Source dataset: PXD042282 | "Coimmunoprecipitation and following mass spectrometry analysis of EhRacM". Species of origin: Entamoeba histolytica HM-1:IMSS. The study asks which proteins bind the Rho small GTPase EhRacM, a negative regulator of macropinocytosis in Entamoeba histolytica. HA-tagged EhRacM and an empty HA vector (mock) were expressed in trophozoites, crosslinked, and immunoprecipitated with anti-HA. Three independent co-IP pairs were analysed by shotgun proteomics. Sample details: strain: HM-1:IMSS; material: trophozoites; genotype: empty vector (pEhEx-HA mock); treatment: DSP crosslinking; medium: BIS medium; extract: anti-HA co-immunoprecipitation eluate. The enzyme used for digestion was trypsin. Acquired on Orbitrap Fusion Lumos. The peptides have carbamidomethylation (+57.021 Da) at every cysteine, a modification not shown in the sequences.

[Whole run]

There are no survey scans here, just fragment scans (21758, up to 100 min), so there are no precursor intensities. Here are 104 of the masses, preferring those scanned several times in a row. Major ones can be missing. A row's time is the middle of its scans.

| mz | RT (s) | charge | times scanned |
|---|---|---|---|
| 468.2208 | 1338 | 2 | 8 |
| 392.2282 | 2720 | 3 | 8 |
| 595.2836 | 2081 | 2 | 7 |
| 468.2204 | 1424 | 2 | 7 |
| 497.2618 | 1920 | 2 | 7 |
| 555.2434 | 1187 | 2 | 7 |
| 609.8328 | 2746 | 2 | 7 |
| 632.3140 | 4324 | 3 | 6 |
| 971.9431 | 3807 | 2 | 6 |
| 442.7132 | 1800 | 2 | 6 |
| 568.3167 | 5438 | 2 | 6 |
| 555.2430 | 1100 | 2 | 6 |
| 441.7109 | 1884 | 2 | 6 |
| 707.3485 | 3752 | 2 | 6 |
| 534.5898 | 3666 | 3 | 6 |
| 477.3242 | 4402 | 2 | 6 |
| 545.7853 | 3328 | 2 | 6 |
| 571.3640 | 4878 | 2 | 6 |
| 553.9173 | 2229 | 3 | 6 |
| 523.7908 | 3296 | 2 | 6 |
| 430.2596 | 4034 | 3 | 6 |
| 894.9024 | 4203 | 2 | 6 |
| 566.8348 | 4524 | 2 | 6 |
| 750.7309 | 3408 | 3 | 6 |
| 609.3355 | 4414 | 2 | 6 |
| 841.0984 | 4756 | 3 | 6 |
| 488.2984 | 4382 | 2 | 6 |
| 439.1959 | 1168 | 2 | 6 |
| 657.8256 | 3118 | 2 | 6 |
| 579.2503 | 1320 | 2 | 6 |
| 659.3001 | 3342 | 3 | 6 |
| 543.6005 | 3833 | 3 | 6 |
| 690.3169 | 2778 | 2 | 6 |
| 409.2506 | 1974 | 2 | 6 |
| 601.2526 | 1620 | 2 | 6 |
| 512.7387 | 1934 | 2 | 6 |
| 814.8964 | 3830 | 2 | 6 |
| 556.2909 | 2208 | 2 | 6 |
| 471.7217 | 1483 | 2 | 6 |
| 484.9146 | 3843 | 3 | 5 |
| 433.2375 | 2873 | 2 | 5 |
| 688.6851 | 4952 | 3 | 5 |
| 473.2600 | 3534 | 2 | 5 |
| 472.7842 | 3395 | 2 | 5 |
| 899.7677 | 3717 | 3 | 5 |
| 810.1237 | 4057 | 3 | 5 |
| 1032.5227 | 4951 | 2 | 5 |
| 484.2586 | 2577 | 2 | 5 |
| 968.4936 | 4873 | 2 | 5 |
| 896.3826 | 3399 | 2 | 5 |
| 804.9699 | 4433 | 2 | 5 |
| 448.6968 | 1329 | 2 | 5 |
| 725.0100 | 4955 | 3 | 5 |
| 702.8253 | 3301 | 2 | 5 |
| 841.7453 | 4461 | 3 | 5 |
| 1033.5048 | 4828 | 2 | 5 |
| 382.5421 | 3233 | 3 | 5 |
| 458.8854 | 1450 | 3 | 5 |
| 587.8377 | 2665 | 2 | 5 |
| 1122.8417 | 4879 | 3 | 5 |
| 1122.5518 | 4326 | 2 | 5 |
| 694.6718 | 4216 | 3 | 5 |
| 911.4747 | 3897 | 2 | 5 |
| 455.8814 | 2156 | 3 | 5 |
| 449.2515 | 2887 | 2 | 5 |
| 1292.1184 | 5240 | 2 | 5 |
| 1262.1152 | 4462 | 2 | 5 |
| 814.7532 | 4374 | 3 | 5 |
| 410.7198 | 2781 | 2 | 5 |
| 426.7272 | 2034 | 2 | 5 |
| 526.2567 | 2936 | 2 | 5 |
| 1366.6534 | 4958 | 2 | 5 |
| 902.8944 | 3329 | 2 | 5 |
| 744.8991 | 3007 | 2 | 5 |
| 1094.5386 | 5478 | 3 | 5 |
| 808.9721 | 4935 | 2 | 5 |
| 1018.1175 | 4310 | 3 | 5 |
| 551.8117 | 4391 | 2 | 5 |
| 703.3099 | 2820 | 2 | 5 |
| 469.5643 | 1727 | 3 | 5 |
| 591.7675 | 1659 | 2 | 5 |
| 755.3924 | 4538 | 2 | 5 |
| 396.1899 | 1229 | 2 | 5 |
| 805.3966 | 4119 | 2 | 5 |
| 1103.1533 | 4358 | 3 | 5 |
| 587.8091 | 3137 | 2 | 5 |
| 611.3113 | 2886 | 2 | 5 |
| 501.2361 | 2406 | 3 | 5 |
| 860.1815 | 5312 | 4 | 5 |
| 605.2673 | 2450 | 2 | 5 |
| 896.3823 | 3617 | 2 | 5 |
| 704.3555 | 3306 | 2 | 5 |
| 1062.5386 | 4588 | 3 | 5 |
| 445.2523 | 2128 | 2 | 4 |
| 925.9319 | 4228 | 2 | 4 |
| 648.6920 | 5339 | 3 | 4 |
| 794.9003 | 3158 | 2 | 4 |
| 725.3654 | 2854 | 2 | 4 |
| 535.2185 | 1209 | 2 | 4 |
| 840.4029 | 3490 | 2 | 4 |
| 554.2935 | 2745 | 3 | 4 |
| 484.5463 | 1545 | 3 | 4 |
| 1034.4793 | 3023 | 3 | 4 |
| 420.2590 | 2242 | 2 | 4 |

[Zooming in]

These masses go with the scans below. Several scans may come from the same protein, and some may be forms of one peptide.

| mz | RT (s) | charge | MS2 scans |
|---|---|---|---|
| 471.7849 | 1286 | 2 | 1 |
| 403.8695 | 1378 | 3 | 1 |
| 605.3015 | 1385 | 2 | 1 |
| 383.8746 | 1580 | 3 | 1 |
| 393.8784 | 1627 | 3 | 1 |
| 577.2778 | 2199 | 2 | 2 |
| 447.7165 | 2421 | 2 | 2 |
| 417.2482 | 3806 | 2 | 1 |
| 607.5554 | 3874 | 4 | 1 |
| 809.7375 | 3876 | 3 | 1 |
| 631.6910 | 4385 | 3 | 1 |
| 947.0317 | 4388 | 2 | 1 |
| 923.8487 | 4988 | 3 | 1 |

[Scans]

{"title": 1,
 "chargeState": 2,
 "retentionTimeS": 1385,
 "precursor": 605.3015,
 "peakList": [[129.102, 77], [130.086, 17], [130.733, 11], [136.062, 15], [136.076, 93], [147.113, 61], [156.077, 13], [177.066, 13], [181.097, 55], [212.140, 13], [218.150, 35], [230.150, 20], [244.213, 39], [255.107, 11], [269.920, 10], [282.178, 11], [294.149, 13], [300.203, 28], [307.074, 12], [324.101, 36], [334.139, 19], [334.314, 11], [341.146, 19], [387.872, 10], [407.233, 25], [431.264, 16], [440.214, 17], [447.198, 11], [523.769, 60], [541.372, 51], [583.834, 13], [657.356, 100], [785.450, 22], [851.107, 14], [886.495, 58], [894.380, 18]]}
Peaks accounted for: {"y6": 657.356, "Imm-Y": 136.076, "y1-H2O": 129.102, "y1": 147.113, "y9^2": 523.769, "y8": 886.495, "b2": 324.101, "y2": 218.150, "y7": 785.450, "internal-TK": 230.150, "internal-PEN": 341.146, "internal-PENV": 440.214, "y1-NH3": 130.086, "y4": 431.264, "internal-TK-H2O": 212.140, "b7^2": 447.198}
Likeliest peptide: YCTKPENVAK (confident, 99%)

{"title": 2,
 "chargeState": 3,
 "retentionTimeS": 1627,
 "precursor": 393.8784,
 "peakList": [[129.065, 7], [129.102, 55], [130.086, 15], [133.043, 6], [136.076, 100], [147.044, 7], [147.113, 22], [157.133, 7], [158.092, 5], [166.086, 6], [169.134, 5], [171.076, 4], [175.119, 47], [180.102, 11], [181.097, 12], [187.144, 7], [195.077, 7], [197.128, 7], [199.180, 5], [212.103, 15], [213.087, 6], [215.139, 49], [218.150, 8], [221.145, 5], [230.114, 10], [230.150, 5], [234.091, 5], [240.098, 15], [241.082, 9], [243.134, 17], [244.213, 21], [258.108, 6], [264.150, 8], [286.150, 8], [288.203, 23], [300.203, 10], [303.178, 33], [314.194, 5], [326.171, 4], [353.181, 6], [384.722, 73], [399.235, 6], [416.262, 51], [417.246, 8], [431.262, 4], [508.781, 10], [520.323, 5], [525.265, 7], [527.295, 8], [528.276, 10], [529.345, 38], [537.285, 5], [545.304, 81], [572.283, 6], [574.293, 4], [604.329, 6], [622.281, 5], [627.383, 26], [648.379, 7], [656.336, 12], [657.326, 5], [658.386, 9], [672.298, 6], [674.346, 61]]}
Peaks accounted for: {"Imm-Y": 136.076, "y1-H2O": 129.102, "y6": 627.383, "y1": 147.113, "y1-NH3": 130.086, "y9^2": 508.781, "y2": 218.150, "Imm-C(cam)": 133.043, "y6^2": 314.194, "y4": 431.262}
Likeliest peptide: YCTKPVNVAK (confident, 99%)

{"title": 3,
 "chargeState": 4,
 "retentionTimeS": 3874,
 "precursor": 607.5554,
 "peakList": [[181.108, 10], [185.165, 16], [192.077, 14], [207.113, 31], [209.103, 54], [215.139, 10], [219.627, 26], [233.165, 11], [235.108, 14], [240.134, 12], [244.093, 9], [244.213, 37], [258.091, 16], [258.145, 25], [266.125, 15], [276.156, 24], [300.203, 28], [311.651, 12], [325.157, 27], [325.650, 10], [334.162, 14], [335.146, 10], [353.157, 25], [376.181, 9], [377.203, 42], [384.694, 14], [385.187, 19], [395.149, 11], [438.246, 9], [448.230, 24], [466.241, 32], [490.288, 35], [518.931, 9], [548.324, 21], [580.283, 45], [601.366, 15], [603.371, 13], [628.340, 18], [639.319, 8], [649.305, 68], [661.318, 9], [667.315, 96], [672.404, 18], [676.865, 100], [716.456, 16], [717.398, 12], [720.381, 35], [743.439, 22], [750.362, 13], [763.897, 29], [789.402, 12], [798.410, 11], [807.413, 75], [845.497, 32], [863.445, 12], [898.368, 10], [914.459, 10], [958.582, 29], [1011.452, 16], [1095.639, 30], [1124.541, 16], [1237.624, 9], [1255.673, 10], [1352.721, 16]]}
Peaks accounted for: {"y11^2": 676.865, "b7": 667.315, "y14^2": 807.413, "b7-H2O": 649.305, "b2": 209.103, "b6": 580.283, "y3": 377.203, "y4": 490.288, "y12^2": 720.381, "y7": 845.497, "b5": 466.241, "internal-SF-CO": 207.113, "y9": 1095.639, "y13^2": 763.897, "y8": 958.582, "b7-H2O^2": 325.157, "b4": 353.157, "y2-H2O": 258.145, "b5-H2O": 448.230, "y2": 276.156, "y9^2": 548.324, "y10^2": 628.340, "y6": 716.456, "y11": 1352.721, "internal-PC": 258.091, "b3": 266.125, "b7^2": 334.162, "internal-SF": 235.108, "internal-PCHIEL": 750.362, "y5": 603.371, "y14-H2O^2": 798.410, "internal-PCH": 395.149, "a2": 181.108, "b4-H2O": 335.146, "y10": 1255.673, "internal-LT": 215.139, "b7-NH3^2": 325.650, "a5": 438.246, "a7": 639.319}
Likeliest peptide: AHGSINSFSSSPCHIELILTEK (tentative, 50%) or AHGSINSFSSSPCHIEIILTEK (tentative, 50%)
Leucine and isoleucine cannot be told apart here.

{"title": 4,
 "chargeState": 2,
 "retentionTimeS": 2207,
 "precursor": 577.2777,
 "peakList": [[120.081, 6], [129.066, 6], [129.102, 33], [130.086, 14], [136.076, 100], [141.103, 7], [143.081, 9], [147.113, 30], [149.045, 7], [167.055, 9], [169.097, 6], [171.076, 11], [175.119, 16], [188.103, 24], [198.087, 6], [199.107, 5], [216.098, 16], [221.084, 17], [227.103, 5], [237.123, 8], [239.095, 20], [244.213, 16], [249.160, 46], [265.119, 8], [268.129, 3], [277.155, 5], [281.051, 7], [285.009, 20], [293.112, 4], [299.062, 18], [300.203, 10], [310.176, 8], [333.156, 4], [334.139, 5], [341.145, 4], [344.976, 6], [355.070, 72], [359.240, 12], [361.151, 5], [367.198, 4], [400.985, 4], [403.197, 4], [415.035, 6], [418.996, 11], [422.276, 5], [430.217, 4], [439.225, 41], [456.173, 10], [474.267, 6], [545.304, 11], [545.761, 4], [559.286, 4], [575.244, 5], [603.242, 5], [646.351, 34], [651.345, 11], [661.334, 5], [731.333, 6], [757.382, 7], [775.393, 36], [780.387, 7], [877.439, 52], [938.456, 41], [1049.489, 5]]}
Peaks accounted for: {"Imm-Y": 136.076, "y8": 938.456, "y7": 775.393, "y6": 646.351, "a2": 188.103, "y1": 175.119, "b2": 216.098, "y3": 359.240, "y5": 545.304, "y7-H2O": 757.382, "y4": 474.267, "b2-H2O": 198.087, "b3-H2O": 361.151}
Likeliest peptide: NTYETADAIR (confident, 99%)

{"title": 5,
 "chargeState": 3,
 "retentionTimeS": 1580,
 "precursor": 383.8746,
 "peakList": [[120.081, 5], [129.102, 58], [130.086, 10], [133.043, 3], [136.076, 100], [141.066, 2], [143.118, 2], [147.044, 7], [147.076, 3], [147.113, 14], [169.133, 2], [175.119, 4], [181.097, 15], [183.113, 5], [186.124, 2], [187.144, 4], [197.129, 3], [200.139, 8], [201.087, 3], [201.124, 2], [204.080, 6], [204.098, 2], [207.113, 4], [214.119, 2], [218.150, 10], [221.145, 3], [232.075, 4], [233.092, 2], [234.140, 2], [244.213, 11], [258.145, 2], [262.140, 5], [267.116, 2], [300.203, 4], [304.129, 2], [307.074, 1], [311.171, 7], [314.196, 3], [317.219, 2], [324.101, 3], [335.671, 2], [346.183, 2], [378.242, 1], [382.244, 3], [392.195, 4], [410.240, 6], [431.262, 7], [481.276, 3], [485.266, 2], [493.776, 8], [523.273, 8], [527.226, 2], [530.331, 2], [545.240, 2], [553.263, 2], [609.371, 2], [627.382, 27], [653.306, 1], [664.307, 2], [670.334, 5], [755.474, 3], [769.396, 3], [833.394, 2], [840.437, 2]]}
Peaks accounted for: {"Imm-Y": 136.076, "y1-H2O": 129.102, "y6": 627.382, "y1": 147.113, "y1-NH3": 130.086, "y2": 218.150, "y9^2": 493.776, "y2-H2O": 200.139, "y4": 431.262, "internal-PVN": 311.171, "internal-CA-CO": 204.080, "internal-PVNV": 410.240, "internal-CA": 232.075, "y6^2": 314.196, "internal-PV": 197.129, "y7": 755.474, "Imm-C(cam)": 133.043, "internal-PVNVA": 481.276, "b2": 324.101, "y3": 317.219, "internal-PV-CO": 169.133, "y9-NH3^2": 485.266, "internal-VN": 214.119, "internal-VN-CO": 186.124, "y2-NH3": 201.124, "b7": 833.394, "y5": 530.331, "y7^2": 378.242}
Likeliest peptide: YCAKPVNVAK (confident, 99%)

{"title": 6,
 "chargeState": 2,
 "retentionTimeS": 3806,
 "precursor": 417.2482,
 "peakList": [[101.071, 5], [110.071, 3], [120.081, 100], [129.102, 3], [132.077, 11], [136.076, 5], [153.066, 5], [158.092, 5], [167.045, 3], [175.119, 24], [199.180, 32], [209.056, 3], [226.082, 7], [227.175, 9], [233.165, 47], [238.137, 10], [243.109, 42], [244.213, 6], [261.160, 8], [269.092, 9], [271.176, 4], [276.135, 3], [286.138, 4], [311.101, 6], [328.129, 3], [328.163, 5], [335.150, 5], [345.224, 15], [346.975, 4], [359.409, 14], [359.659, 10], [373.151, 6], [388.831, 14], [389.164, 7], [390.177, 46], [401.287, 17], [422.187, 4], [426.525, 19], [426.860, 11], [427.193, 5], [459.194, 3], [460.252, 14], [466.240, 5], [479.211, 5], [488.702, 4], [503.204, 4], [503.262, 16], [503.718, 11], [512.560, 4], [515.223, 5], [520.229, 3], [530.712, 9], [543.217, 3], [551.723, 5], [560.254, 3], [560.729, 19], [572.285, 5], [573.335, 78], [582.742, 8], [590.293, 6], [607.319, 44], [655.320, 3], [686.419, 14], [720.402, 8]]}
Peaks accounted for: none made
Likeliest peptide: unassigned

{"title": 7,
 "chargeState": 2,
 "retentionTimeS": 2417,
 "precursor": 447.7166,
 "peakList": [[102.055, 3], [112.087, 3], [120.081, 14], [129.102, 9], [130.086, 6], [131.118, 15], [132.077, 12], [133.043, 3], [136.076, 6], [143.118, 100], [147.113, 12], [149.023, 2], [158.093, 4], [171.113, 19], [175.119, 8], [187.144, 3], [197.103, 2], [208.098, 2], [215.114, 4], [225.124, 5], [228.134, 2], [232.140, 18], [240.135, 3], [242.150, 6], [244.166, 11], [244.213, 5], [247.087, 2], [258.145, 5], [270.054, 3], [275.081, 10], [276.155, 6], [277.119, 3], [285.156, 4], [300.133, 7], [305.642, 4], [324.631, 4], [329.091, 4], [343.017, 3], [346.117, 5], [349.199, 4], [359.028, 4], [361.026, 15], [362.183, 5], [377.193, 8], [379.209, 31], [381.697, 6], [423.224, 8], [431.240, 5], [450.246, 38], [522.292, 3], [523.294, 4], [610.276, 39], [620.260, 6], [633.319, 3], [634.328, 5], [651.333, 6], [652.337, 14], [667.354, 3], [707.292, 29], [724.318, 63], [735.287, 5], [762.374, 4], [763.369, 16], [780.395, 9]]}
Peaks accounted for: {"a2": 143.118, "y6": 724.318, "y5": 610.276, "y4": 450.246, "y3": 379.209, "y6-NH3": 707.292, "b2": 171.113, "y2": 232.140, "Imm-F": 120.081, "internal-NC": 275.081, "y1": 175.119, "y3-NH3": 362.183, "internal-NCA": 346.117, "b3": 285.156, "y5^2": 305.642, "y2-NH3": 215.114, "y1-NH3": 158.093, "Imm-C(cam)": 133.043, "Imm-R-NH3": 112.087, "internal-NC-CO": 247.087, "internal-LN": 228.134}
Likeliest peptide: GLNCAFGR (confident, 99%)

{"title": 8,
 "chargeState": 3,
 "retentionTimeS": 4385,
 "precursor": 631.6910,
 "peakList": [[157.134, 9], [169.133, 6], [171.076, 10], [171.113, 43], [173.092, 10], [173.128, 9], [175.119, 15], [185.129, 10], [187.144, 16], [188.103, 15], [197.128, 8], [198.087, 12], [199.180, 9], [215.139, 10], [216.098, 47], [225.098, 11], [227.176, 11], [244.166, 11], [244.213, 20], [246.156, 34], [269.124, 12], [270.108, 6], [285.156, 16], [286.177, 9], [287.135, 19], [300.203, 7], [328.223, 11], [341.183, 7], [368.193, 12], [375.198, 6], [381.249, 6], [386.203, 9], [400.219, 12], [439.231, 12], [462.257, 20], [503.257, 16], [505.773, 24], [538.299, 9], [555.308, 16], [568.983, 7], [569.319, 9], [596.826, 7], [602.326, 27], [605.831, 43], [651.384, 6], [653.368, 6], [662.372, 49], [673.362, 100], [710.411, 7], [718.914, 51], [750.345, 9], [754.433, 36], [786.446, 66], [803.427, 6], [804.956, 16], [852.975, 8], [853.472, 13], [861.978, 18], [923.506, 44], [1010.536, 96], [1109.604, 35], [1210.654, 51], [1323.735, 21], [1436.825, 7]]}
Peaks accounted for: {"y6": 673.362, "y9": 1010.536, "y7": 786.446, "y13^2": 718.914, "y11": 1210.654, "y12^2": 662.372, "internal-NT": 216.098, "y8": 923.506, "b2": 171.113, "y11^2": 605.831, "y14^2": 754.433, "y10": 1109.604, "y2": 246.156, "y5": 602.326, "y9^2": 505.773, "y12": 1323.735, "y8^2": 462.257, "internal-NTA": 287.135, "y16^2": 861.978, "b3": 285.156, "y10^2": 555.308, "internal-LT-CO": 187.144, "y4": 503.257, "y15^2": 804.956, "y1": 175.119, "y3^2": 188.103, "y16-NH3^2": 853.472, "internal-NT-H2O": 198.087, "b4-H2O": 368.193, "b5-H2O": 439.231, "internal-NTA-H2O": 269.124, "internal-LNTA": 400.219, "internal-SH": 225.098, "internal-LLT": 328.223, "internal-LL": 227.176, "internal-TA": 173.092, "internal-AL": 185.129, "internal-LT": 215.139, "internal-AL-CO": 157.134, "internal-TAL": 286.177, "b4": 386.203, "internal-LL-CO": 199.180, "y16-H2O^2": 852.975, "internal-LT-H2O": 197.128, "y13": 1436.825, "y11-H2O^2": 596.826, "y12-H2O^2": 653.368, "y3": 375.198}
Likeliest peptide: GLNTALLTVSHIAVQEAR (confident, 99%)

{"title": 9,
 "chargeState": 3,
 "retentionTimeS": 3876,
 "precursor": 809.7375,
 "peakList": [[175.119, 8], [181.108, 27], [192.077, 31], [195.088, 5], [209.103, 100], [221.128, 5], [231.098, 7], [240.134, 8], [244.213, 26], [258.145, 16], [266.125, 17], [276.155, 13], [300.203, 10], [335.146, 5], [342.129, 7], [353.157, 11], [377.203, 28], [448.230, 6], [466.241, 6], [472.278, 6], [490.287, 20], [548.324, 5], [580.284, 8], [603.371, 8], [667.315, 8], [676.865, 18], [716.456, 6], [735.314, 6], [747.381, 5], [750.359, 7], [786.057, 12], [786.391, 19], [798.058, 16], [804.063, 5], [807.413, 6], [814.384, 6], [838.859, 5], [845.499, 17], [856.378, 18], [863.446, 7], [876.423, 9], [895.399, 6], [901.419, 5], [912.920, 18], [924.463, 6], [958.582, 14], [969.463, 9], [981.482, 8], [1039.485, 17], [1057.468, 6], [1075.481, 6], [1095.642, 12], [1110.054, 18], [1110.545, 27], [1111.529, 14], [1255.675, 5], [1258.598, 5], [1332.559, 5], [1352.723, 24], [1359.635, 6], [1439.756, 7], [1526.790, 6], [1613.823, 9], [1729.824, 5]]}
Peaks accounted for: {"b2": 209.103, "y3": 377.203, "a2": 181.108, "y11": 1352.723, "y4": 490.287, "a8": 786.391, "b17^2": 912.920, "b16^2": 856.378, "y11^2": 676.865, "y20^2": 1110.054, "y7": 845.499, "b3": 266.125, "y2-H2O": 258.145, "y8": 958.582, "y2": 276.155, "y21^3": 786.057, "y9": 1095.642, "b4": 353.157, "b18^2": 969.463, "y14": 1613.823, "y17^2": 981.482, "y5": 603.371, "b6": 580.284, "b7": 667.315, "internal-TE": 231.098, "internal-PCHIEL": 750.359, "y12": 1439.756, "b11-H2O": 1057.468, "b5": 466.241, "b5-H2O": 448.230, "y16^2": 924.463, "b8": 814.384, "b11": 1075.481, "y14^2": 807.413, "y13": 1526.790, "y6": 716.456, "y4-H2O": 472.278, "b14^2": 735.314, "y9^2": 548.324, "precursor-NH3^3": 804.063, "b13": 1332.559, "b9": 901.419, "internal-HG": 195.088, "b4-H2O": 335.146, "y10": 1255.675}
Likeliest peptide: AHGSINSFSSSPCHIELILTEK (tentative, 50%) or AHGSINSFSSSPCHIEIILTEK (tentative, 50%)
Leucine and isoleucine cannot be told apart here.

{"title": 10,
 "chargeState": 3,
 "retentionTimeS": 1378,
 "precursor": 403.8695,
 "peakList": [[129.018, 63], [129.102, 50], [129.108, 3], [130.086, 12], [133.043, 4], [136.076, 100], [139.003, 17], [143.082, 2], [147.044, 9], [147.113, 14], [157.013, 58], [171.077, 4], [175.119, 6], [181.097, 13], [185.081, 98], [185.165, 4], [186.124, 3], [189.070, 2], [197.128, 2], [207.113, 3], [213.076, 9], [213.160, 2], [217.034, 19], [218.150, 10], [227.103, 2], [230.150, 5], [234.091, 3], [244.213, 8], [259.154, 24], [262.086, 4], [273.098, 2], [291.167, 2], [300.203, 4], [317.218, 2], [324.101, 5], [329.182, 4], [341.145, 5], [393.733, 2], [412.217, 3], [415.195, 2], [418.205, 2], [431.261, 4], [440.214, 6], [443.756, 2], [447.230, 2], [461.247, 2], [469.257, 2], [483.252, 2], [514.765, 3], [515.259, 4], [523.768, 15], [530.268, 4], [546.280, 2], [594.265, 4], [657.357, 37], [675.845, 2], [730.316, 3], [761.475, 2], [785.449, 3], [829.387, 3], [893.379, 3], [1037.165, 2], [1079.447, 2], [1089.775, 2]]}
Same neutral mass as scan 1, in a different charge state and at about the same time. The peaks in common include scan 1's b2, y1, y2, y4, y6, y7 and y9^2.
Peaks accounted for: {"Imm-Y": 136.076, "y1-H2O": 129.102, "y6": 657.357, "y9^2": 523.768, "y1": 147.113, "y1-NH3": 130.086, "y2": 218.150, "internal-PENV": 440.214, "b2": 324.101, "internal-PEN": 341.145, "y4": 431.261, "Imm-C(cam)": 133.043, "y9-NH3^2": 515.259, "y6^2": 329.182, "y7": 785.449, "y9-H2O^2": 514.765, "b7": 893.379, "y8^2": 443.756, "y3": 317.218}
Likeliest peptide: YCTKPENVAK (confident, 99%)

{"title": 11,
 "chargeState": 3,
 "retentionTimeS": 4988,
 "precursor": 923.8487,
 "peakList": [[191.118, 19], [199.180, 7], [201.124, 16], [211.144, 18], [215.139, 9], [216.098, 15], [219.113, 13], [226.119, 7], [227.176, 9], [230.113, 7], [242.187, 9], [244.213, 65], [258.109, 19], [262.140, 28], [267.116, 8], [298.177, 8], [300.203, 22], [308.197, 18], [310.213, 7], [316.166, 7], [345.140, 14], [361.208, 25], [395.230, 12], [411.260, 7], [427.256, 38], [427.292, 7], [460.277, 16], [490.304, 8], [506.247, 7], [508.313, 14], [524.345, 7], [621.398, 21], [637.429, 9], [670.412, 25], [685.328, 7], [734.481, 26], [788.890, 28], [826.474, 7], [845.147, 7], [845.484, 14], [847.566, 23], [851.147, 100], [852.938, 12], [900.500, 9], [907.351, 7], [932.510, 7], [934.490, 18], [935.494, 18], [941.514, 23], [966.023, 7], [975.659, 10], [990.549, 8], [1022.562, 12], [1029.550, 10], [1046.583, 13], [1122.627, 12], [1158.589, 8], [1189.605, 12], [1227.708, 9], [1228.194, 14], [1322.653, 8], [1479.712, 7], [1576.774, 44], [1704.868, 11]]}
Peaks accounted for: {"y23^3": 851.147, "y14": 1576.774, "internal-IVVD": 427.256, "y14^2": 788.890, "y2": 262.140, "y3": 361.208, "y6": 670.412, "internal-PPLSII": 621.398, "a2": 191.118, "internal-PPL": 308.197, "y4": 460.277, "internal-PPLSI": 508.313, "b2": 219.113, "internal-PPLS": 395.230, "y20^2": 1122.627, "y15^2": 852.938, "y18^2": 1022.562, "y15": 1704.868, "y9": 1029.550, "internal-PLSIII": 637.429, "y8": 900.500, "y10": 1158.589, "internal-PLS": 298.177, "internal-PLSI": 411.260, "internal-LSII": 427.292, "internal-PLSII": 524.345, "y13": 1479.712, "b3": 316.166, "y17^2": 966.023, "internal-PIV": 310.213}
Likeliest peptide: FAPPLSIIIIKPGTYEETEPIVVDK (confident, 99%)

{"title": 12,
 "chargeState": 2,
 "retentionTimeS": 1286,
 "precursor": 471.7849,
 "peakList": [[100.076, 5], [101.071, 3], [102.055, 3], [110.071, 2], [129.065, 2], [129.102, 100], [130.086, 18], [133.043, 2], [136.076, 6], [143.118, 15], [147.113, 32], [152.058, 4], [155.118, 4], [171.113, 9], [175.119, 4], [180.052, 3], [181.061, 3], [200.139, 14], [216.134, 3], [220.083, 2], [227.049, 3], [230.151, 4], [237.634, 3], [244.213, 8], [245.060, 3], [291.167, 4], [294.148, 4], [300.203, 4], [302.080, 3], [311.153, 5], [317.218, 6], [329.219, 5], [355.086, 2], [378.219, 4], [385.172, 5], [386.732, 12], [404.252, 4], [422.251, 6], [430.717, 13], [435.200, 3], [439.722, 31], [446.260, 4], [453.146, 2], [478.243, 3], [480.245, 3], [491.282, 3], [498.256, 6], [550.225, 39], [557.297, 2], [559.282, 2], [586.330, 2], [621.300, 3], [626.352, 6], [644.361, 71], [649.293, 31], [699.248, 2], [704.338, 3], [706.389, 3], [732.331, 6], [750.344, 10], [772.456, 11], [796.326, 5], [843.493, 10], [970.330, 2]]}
Peaks accounted for: {"y1-H2O": 129.102, "y6": 644.361, "y1": 147.113, "y1-NH3": 130.086, "a2": 143.118, "y7^2": 386.732, "y7": 772.456, "y8": 843.493, "b2": 171.113, "b6": 626.352, "internal-PTEGI": 498.256, "y3": 317.218, "y8^2": 422.251, "internal-PTEG": 385.172, "y4": 446.260, "y7-NH3^2": 378.219, "Imm-E": 102.055}
Likeliest peptide: VAKPTEGIK (confident, 99%)

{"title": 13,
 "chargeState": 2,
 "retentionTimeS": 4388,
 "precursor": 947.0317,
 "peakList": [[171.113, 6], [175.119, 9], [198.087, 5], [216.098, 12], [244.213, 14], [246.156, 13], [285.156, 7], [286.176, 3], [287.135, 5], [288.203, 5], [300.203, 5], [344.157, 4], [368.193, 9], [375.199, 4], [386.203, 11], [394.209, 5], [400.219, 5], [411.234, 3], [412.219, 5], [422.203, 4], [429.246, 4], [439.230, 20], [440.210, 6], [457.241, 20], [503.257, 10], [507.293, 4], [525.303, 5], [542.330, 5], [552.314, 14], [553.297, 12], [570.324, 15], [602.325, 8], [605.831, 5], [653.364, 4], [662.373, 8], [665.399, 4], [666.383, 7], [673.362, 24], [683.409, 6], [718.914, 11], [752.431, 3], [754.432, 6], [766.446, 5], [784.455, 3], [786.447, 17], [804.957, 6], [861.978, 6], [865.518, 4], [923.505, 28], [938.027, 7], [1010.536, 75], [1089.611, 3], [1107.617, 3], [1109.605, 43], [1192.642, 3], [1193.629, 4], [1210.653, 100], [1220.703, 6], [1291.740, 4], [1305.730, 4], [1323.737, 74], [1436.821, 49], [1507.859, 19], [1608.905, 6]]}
The same neutral mass as scan 8, at another charge and at about the same time. Shared peaks include that scan's y11^2, y12, y12^2, y13, y13^2, y14^2, y15^2 and y16^2.
Peaks accounted for: {"y11": 1210.653, "y9": 1010.536, "y12": 1323.737, "y13": 1436.821, "y10": 1109.605, "y8": 923.505, "y6": 673.362, "b5": 457.241, "b5-H2O": 439.230, "y14": 1507.859, "y7": 786.447, "b6": 570.324, "b6-H2O": 552.314, "y2": 246.156, "b6-NH3": 553.297, "internal-NT": 216.098, "b4": 386.203, "y13^2": 718.914, "y4": 503.257, "y1": 175.119, "b4-H2O": 368.193, "y12^2": 662.373, "y5": 602.325, "precursor-H2O^2": 938.027, "b3": 285.156, "b7-NH3": 666.383, "b12": 1220.703, "y15^2": 804.957, "y16^2": 861.978, "y14^2": 754.432, "b5-NH3": 440.210, "b7": 683.409, "b2": 171.113, "y15": 1608.905, "internal-LNTA": 400.219, "b8-H2O": 766.446, "y11^2": 605.831, "a6": 542.330, "internal-NT-H2O": 198.087, "internal-NTA": 287.135, "b13": 1291.740, "a5": 429.246, "b7-H2O": 665.399, "b9-H2O": 865.518, "y12-H2O^2": 653.364, "y11-NH3": 1193.629, "y3": 375.199, "y12-H2O": 1305.730, "b11-H2O": 1089.611, "y11-H2O": 1192.642, "internal-TAL": 286.176, "b8": 784.455, "b11": 1107.617}
Likeliest peptide: GLNTALLTVSHIAVQEAR (confident, 99%)

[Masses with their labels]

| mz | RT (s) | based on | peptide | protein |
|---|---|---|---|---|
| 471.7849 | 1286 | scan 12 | VAKPTEGIK | 60S ribosomal protein L17, putative (C4LX05) |
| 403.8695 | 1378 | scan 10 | YCTKPENVAK | a variant or close relative of 60S ribosomal protein L17, putative (C4LX05) |
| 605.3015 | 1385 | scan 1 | YCTKPENVAK | a variant or close relative of 60S ribosomal protein L17, putative (C4LX05) |
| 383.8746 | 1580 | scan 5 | YCAKPVNVAK | 60S ribosomal protein L17, putative (C4LX05) |
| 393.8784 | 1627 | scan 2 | YCTKPVNVAK | a variant or close relative of 60S ribosomal protein L17, putative (C4LX05) |
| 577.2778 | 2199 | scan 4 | NTYETADAIR | 60S ribosomal protein L17, putative (C4LX05) |
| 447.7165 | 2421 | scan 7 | GLNCAFGR | 60S ribosomal protein L17, putative (C4LX05) |
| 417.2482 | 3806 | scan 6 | no label | - |
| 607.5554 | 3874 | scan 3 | AHGSINSFSSSPCHIELILTEK (I or L uncertain) | 60S ribosomal protein L17, putative (C4LX05) |
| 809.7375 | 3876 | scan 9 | AHGSINSFSSSPCHIELILTEK (I or L uncertain) | 60S ribosomal protein L17, putative (C4LX05) |
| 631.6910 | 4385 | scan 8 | GLNTALLTVSHIAVQEAR | 60S ribosomal protein L17, putative (C4LX05) |
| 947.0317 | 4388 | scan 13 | GLNTALLTVSHIAVQEAR | 60S ribosomal protein L17, putative (C4LX05) |
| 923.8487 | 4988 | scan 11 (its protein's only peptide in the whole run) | FAPPLSIIIIKPGTYEETEPIVVDK | Right handed beta helix domain-containing protein (C4LSC0) (rests on one peptide) |

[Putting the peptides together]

- Scans 1, 2, 3, 4, 5, 7, 8, 9, 10, 12 and 13: 8 peptides of 60S ribosomal protein L17, putative (EHI_127330, C4LX05) or of its close relatives.